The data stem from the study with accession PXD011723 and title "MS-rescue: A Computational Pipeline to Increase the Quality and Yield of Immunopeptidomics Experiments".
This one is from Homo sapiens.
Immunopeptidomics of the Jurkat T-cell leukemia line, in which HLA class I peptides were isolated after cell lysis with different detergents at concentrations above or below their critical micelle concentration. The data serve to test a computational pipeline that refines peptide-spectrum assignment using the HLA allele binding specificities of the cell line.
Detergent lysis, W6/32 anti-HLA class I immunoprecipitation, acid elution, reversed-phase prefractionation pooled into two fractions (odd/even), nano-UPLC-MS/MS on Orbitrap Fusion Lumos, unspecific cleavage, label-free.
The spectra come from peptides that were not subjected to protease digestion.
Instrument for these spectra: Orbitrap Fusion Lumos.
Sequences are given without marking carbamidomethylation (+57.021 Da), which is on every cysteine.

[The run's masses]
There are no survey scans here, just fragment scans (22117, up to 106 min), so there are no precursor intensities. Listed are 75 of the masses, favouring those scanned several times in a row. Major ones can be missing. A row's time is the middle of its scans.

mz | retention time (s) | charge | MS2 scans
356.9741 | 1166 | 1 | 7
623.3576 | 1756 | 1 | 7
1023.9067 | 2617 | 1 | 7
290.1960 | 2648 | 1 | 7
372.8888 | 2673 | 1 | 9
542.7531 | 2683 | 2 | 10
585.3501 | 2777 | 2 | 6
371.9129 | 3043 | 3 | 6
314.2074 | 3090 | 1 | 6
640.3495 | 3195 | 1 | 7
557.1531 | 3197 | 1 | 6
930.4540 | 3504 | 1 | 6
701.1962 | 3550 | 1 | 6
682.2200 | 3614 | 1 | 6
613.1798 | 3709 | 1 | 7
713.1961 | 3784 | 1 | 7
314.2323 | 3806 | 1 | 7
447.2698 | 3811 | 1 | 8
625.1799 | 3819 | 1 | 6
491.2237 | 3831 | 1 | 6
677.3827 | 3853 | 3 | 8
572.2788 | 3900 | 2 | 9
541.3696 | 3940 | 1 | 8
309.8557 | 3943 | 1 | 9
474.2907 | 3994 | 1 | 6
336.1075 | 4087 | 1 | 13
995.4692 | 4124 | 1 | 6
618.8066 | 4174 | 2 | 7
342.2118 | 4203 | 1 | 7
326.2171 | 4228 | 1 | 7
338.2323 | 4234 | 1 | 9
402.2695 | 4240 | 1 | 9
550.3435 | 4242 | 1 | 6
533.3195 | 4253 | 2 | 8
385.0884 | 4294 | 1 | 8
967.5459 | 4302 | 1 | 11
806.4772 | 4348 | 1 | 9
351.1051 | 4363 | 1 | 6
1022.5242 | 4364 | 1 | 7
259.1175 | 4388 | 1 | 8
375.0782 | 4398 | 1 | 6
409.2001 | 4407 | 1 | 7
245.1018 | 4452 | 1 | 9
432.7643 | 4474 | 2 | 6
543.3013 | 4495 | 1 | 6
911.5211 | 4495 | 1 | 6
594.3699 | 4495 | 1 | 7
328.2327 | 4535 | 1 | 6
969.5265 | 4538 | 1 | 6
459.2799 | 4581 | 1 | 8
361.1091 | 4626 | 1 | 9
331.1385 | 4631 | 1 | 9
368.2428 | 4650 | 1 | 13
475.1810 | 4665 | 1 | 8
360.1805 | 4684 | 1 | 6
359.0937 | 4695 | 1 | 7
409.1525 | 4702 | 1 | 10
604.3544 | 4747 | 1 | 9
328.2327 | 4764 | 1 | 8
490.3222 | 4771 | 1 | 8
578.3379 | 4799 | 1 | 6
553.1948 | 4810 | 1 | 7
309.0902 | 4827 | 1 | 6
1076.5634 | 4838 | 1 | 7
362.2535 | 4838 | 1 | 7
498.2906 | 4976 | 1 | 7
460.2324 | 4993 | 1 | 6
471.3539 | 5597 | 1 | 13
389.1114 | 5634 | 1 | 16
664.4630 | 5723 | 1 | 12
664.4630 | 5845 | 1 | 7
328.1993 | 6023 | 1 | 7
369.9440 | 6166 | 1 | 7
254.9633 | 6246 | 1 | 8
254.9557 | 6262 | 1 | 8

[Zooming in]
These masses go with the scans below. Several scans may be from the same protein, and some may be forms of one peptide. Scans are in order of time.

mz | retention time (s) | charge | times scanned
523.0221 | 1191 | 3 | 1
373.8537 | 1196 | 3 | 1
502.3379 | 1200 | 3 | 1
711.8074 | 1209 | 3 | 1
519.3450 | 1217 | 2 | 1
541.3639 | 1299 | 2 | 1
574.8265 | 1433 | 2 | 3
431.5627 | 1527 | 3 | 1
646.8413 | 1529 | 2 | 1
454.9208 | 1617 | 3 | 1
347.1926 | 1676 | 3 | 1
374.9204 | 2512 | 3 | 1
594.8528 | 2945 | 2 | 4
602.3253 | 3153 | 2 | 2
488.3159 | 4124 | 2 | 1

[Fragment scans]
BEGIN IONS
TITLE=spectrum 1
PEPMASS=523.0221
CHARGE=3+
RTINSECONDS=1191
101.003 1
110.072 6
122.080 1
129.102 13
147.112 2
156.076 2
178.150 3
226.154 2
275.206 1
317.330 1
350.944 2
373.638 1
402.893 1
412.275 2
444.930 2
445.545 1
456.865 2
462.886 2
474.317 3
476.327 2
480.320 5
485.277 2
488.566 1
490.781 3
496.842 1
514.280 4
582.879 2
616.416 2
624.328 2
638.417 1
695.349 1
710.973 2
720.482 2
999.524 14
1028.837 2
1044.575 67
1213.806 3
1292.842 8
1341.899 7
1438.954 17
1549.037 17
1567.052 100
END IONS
Best candidate: KPKAAKAKKAAAKKK
Confidence: 0.99
Lower-ranked matches: none
Ions assigned:
  1567.052 precursor
  1438.954 y14
  129.102 y1-H2O
  1292.842 b13
  1341.899 y13
  480.320 y14+++
  1213.806 y12
  226.154 b2
  476.327 b9++
  147.112 y1
  412.275 b8++
  616.416 y6
  710.973 b14++
  582.879 b12++
  275.206 y2
  638.417 b13-NH3++

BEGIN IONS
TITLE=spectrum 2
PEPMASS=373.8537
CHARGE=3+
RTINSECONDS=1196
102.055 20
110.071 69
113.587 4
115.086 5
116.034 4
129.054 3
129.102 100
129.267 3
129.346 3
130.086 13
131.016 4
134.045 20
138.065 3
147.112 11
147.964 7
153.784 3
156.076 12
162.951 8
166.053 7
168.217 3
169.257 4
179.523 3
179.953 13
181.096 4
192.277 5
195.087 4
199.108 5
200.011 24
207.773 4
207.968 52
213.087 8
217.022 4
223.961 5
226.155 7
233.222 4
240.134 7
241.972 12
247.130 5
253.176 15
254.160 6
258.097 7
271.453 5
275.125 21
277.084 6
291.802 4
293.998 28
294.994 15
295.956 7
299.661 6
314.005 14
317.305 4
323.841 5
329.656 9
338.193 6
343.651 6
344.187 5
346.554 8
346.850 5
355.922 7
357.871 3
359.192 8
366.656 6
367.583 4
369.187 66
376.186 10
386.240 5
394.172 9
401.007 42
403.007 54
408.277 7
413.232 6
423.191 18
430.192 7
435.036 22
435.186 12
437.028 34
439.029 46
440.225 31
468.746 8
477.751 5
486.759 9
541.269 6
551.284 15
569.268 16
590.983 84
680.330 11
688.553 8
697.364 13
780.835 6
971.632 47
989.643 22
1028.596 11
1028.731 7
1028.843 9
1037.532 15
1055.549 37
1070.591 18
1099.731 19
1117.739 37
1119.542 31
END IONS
Best candidate: RPDAEKKEM(+15.99)
Confidence: 0.90
Lower-ranked matches: none
Ions assigned:
  369.187 b3
  1119.542 precursor
  440.225 b4
  102.055 imm(E)
  423.191 y3
  569.268 b5
  551.284 y4
  697.364 b6
  680.330 y5
  376.186 y6++
  359.192 y3-CH4SO
  468.746 b8-H2O++
  166.053 y1
  413.232 b7++
  254.160 b2
  541.269 a5
  277.084 y2-H2O
  344.187 y6-CH4SO++
  477.751 b8++

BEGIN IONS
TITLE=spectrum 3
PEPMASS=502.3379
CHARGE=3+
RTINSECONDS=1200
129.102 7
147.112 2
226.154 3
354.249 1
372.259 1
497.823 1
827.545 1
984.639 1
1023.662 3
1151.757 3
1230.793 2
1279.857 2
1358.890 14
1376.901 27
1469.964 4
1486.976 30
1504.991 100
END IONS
Best candidate: KPKKPVGAAKKPKK
Confidence: 0.99
Lower-ranked matches: none
Ions assigned:
  1504.991 precursor
  1376.901 y13
  1358.890 b13
  129.102 y1-H2O
  1151.757 y11
  1023.662 y10
  226.154 b2
  1230.793 b12
  1279.857 y12
  147.112 y1
  827.545 y8
  372.259 y3
  354.249 b3

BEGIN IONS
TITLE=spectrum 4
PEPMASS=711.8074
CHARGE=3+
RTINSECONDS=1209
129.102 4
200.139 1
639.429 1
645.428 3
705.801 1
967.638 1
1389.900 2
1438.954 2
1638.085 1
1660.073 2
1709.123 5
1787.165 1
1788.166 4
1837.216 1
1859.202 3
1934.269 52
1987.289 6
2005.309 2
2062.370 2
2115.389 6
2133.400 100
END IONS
Best candidate: AKPKAAKPKAAKAKKAAAKKK
Confidence: 0.99
Lower-ranked matches: none
Ions assigned:
  2133.400 precursor
  1934.269 y19
  1987.289 b20
  1709.123 y17
  129.102 y1-H2O
  1859.202 b19
  645.428 y19+++
  1660.073 b17
  1438.954 y14
  2062.370 y20
  1389.900 b14
  1837.216 y18
  967.638 y19++
  1638.085 y16
  705.801 precursor-H2O+++
  200.139 b2

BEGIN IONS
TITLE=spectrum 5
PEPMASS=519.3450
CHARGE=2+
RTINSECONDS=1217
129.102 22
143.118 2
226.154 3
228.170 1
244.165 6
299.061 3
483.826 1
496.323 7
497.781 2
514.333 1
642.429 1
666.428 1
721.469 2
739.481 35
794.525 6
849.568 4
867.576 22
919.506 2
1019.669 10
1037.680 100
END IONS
Best candidate: AVKPKAAKPK
Confidence: 0.99
Lower-ranked matches: none
Ions assigned:
  1037.680 precursor
  739.481 y7
  867.576 y8
  129.102 y1-H2O
  496.323 internal PKAAK
  794.525 b8
  244.165 y2
  226.154 y2-H2O
  143.118 a2
  666.428 b7
  483.826 y9++
  514.333 y5
  642.429 y6

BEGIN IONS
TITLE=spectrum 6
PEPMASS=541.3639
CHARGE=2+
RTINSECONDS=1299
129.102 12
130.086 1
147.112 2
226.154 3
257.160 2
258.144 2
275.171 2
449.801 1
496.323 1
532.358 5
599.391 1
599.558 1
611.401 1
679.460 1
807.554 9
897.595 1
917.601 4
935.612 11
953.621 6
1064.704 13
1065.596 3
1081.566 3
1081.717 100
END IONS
Best candidate: ALKRPIKQK
Confidence: 0.99
Lower-ranked matches: none
Ions assigned:
  1081.717 precursor
  129.102 y1-H2O
  935.612 b8
  807.554 b7
  532.358 precursor-H2O++
  917.601 b8-H2O
  147.112 y1
  258.144 y2-NH3
  257.160 y2-H2O
  275.171 y2
  897.595 y7
  130.086 y1-NH3
  679.460 b6

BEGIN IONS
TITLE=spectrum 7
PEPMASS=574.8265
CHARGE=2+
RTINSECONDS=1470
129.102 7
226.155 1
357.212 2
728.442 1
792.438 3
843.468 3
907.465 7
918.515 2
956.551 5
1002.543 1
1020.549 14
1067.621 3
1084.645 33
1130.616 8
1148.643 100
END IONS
Best candidate: KLDQTIM(+15.99)RK
Confidence: 0.90
Lower-ranked matches: none
Ions assigned:
  1148.643 precursor
  1020.549 y8
  129.102 y1-H2O
  907.465 y7
  956.551 y8-CH4SO
  843.468 y7-CH4SO
  792.438 y6
  357.212 b3
  1002.543 b8
  728.442 y6-CH4SO

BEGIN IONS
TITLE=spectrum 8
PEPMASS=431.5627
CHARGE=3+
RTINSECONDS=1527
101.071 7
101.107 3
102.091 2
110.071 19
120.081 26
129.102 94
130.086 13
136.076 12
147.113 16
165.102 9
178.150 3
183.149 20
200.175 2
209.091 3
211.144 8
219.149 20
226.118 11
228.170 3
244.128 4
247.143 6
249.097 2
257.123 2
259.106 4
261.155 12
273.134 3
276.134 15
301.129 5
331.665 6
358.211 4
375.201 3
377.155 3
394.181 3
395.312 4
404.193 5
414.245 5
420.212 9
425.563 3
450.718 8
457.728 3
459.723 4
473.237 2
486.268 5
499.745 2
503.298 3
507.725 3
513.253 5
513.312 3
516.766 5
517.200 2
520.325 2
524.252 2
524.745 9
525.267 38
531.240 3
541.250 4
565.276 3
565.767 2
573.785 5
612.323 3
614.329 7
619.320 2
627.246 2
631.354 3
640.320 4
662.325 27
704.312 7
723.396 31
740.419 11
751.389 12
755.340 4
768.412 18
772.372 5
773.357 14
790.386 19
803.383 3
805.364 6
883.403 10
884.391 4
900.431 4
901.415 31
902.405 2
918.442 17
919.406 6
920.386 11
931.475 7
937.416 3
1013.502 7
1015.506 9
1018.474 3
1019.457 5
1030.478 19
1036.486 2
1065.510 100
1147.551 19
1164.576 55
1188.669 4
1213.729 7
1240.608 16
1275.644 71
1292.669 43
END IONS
Best candidate: KVFQQHYTNK
Confidence: 0.99
Lower-ranked matches: none
Ions assigned:
  1065.510 y8
  129.102 y1-H2O
  1164.576 y9
  1292.669 precursor
  525.267 y4
  901.415 y7-NH3
  662.325 y5
  120.081 imm(F)
  219.149 internal VF-CO
  110.071 imm(H)
  790.386 y6
  1147.551 y9-NH3
  768.412 b6
  918.442 y7
  147.113 y1
  276.134 internal FQ
  773.357 y6-NH3
  130.086 y1-NH3
  261.155 y2
  136.076 imm(Y)
  751.389 b6-NH3
  740.419 a6
  524.745 y8-NH3++
  1015.506 b8-NH3
  211.144 b2-NH3
  450.718 y7-H2O++
  614.329 b5-NH3
  101.071 imm(Q)
  931.475 b7
  331.665 y5++
  247.143 internal VF
  516.766 b8++
  404.193 internal FQQ
  772.372 y6-H2O
  486.268 b4-NH3
  301.129 internal HY
  573.785 b9++
  541.250 internal FQQH
  244.128 y2-NH3
  459.723 y7++
  900.431 y7-H2O
  358.211 b3-NH3
  425.563 precursor-H2O+++
  457.728 b7-NH3++
  228.170 b2
  565.276 b9-NH3++
  101.107 a1
  375.201 internal VFQ
  273.134 internal HY-CO
  394.181 internal QQH
  631.354 b5
  503.298 b4
  524.252 y8-H2O++
  200.175 a2
  257.123 internal QQ

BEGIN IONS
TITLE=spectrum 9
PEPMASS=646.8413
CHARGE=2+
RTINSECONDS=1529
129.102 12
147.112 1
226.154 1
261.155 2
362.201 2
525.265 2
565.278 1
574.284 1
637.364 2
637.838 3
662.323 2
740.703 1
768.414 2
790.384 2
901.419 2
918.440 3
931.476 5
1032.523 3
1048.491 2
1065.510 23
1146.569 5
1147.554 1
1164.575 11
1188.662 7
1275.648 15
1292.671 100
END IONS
Same neutral mass as scan 8, at another charge and at about the same time. The peaks in common include scan 8's y1, y2, y4, y5, y6, y7, y8 and y9.
Best candidate: KVFQQHYTNK
Confidence: 0.99
Lower-ranked matches: none
Ions assigned:
  1292.671 precursor
  1065.510 y8
  129.102 y1-H2O
  1164.575 y9
  1146.569 b9
  931.476 b7
  918.440 y7
  637.838 precursor-H2O++
  1032.523 b8
  525.265 y4
  768.414 b6
  362.201 y3
  662.323 y5
  261.155 y2
  790.384 y6
  901.419 y7-NH3
  1147.554 y9-NH3
  147.112 y1
  565.278 b9-NH3++

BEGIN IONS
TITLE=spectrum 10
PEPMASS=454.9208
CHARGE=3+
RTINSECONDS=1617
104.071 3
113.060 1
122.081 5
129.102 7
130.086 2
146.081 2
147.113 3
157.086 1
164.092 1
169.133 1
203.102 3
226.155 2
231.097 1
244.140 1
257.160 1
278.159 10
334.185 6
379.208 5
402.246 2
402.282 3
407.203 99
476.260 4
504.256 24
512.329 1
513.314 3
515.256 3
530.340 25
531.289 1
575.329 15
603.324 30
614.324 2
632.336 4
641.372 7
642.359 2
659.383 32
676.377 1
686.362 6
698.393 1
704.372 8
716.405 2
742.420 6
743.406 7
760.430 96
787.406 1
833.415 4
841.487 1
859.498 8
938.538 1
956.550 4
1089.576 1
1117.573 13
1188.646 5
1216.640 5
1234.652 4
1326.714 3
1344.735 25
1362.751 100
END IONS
Best candidate: RSYPVTEQRVK
Confidence: 0.99
Lower-ranked matches: none
Ions assigned:
  1362.751 precursor
  407.203 b3
  760.430 y6
  659.383 y5
  603.324 b5
  530.340 y4
  504.256 b4
  575.329 a5
  1117.573 b9
  704.372 b6
  859.498 y7
  743.406 y6-NH3
  129.102 y1-H2O
  641.372 y5-H2O
  686.362 b6-H2O
  742.420 y6-H2O
  379.208 a3
  1216.640 b10
  1188.646 y10-H2O
  956.550 y8
  476.260 a4
  833.415 b7
  203.102 internal TE-CO
  513.314 y4-NH3
  402.282 y3
  147.113 y1
  515.256 internal TEQR
  642.359 y5-NH3
  130.086 y1-NH3
  231.097 internal TE
  676.377 a6
  1089.576 a9
  938.538 y8-H2O
  512.329 y4-H2O
  257.160 y4-NH3++
  841.487 y7-H2O
  244.140 b2

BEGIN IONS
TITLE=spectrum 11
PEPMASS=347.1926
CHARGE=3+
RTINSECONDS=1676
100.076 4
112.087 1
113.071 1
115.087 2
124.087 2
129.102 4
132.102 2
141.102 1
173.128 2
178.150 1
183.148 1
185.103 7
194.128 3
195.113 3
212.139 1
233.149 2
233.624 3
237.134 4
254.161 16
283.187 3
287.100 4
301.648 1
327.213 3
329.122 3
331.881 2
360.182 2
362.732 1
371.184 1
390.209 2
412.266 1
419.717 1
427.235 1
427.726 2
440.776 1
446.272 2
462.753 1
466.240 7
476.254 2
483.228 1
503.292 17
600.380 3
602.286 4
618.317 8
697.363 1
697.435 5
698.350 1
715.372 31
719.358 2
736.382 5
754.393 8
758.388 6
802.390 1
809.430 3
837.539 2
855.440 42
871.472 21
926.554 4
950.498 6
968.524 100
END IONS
Best candidate: APRPDGGRTL
Confidence: 0.99
Lower-ranked matches: none
Ions assigned:
  968.524 y9
  715.372 y7
  871.472 y8
  503.292 y5
  254.161 internal PR
  618.317 y6
  466.240 internal PRPD
  446.272 y4
  427.726 y8-NH3++
  132.102 y1
  476.254 y9-NH3++
  233.149 y2
  141.102 a2
  112.087 imm(R-NH3)
  698.350 y7-NH3
  697.363 y7-H2O
  483.228 internal PDGGR
  427.235 y8-H2O++

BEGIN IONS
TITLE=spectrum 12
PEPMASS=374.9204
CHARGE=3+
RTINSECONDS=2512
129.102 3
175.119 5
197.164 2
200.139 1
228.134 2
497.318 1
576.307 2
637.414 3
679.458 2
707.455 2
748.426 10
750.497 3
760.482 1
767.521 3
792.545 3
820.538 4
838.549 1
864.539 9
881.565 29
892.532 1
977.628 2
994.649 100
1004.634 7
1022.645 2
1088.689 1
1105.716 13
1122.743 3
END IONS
Best candidate: KLNIRPLLR
Confidence: 0.99
Lower-ranked matches: none
Ions assigned:
  994.649 y8
  881.565 y7
  864.539 y7-NH3
  175.119 y1
  767.521 y6
  750.497 y6-NH3
  637.414 y5-NH3
  1122.743 precursor
  228.134 internal LN
  977.628 y8-NH3
  200.139 internal LN-CO
  497.318 internal LNIR

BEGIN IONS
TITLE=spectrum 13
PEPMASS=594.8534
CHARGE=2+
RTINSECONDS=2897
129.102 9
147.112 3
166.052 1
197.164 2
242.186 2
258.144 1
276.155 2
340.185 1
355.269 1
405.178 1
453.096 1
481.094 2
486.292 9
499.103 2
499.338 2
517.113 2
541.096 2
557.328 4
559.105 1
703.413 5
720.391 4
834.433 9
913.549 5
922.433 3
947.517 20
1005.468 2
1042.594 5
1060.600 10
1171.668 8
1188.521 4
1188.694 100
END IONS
Best candidate: KLLNYAPLEK
Confidence: 0.99
Lower-ranked matches: none
Ions assigned:
  1188.694 precursor
  947.517 y8
  1060.600 y9
  834.433 y7
  129.102 y1-H2O
  486.292 y4
  1042.594 b9
  913.549 b8
  703.413 b6
  720.391 y6
  557.328 y5
  147.112 y1
  242.186 b2
  276.155 y2
  258.144 y2-H2O
  340.185 internal PLE
  355.269 b3

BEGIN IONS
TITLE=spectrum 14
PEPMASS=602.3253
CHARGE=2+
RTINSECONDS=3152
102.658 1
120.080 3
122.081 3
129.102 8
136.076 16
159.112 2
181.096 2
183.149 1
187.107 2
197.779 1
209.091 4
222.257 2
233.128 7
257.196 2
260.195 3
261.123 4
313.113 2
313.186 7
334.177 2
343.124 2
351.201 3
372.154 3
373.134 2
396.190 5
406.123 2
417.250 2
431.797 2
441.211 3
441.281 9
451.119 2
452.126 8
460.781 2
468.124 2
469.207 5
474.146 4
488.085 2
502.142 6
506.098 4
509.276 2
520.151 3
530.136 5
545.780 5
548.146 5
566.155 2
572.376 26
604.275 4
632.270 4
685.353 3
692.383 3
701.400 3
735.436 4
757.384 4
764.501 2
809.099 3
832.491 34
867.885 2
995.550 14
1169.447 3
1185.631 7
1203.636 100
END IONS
Best candidate: (-17.03)-QPYPYPSKKL
Confidence: 0.99
Lower-ranked matches: none
Ions assigned:
  1203.636 precursor
  832.491 y7
  572.376 y5
  136.076 imm(Y)
  995.550 y8
  441.281 internal PSKK
  313.186 internal PSK
  469.207 b4
  209.091 b2
  604.275 a5
  632.270 b5
  735.436 y6
  372.154 b3
  701.400 internal PYPSKK
  260.195 y2
  441.211 a4
  181.096 a2

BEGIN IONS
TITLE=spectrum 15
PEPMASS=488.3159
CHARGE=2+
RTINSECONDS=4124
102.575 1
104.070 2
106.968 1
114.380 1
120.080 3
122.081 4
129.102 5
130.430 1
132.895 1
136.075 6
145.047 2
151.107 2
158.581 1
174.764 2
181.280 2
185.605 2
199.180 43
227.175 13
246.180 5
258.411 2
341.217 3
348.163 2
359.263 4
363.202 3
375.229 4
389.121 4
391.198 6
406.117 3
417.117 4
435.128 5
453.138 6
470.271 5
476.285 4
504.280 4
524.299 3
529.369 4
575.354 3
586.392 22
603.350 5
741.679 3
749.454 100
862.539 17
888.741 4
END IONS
Best candidate: LLYGGLLVK
Confidence: 0.99
Lower-ranked matches: none
Ions assigned:
  749.454 y7
  199.180 a2
  586.392 y6
  862.539 y8
  227.175 b2
  136.075 imm(Y)
  391.198 internal LYGG
  129.102 y1-H2O
  246.180 y2
  504.280 b5
  359.263 y3
  375.229 y7++
  476.285 a5
  529.369 y5
  341.217 internal GGLL

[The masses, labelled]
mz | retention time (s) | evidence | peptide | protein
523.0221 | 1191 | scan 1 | KPKAAKAKKAAAKKK | H1-5
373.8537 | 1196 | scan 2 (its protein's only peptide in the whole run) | RPDAEKKEM(+15.99) | ARPC2 (rests on one peptide)
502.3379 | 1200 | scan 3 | KPKKPVGAAKKPKK | H1-2
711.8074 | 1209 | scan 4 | AKPKAAKPKAAKAKKAAAKKK | H1-5
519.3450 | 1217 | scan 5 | AVKPKAAKPK | H1-2 (or a close relative)
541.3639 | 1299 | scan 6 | ALKRPIKQK | SMARCD1
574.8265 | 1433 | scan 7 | KLDQTIM(+15.99)RK | SMARCD1 (or a close relative)
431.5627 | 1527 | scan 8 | KVFQQHYTNK | BUB1
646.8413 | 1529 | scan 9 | KVFQQHYTNK | BUB1
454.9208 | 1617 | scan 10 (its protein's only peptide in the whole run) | RSYPVTEQRVK | CKAP2L (rests on one peptide)
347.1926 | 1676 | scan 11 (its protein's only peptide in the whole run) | APRPDGGRTL | NEURL1B (rests on one peptide)
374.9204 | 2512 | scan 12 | KLNIRPLLR | EFTUD2
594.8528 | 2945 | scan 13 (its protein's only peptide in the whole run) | KLLNYAPLEK | POLR2L (rests on one peptide)
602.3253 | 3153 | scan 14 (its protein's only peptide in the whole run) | (-17.03)-QPYPYPSKKL | TMX1 (rests on one peptide)
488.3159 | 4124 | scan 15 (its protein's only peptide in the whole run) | LLYGGLLVK | ZNFX1 (rests on one peptide)

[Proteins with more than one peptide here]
- Scans 1 and 4: 2 peptides of Histone H1.5 (H1-5, P16401). These scans cover residues 206-226 of its 226 residues.
- Scans 3 and 5: 2 peptides of Histone H1.2 (H1-2, P16403). These scans cover residues 127-140 and 192-201 of its 213 residues. 1 of the peptides could also come from a close relative.
- Scans 6 and 7: 2 peptides of SWI/SNF-related matrix-associated actin-dependent regulator of chromatin subfamily D member 1 (SMARCD1, Q96GM5). These scans cover residues 156-164 and 171-179 of its 515 residues. 1 of the peptides could also come from a close relative.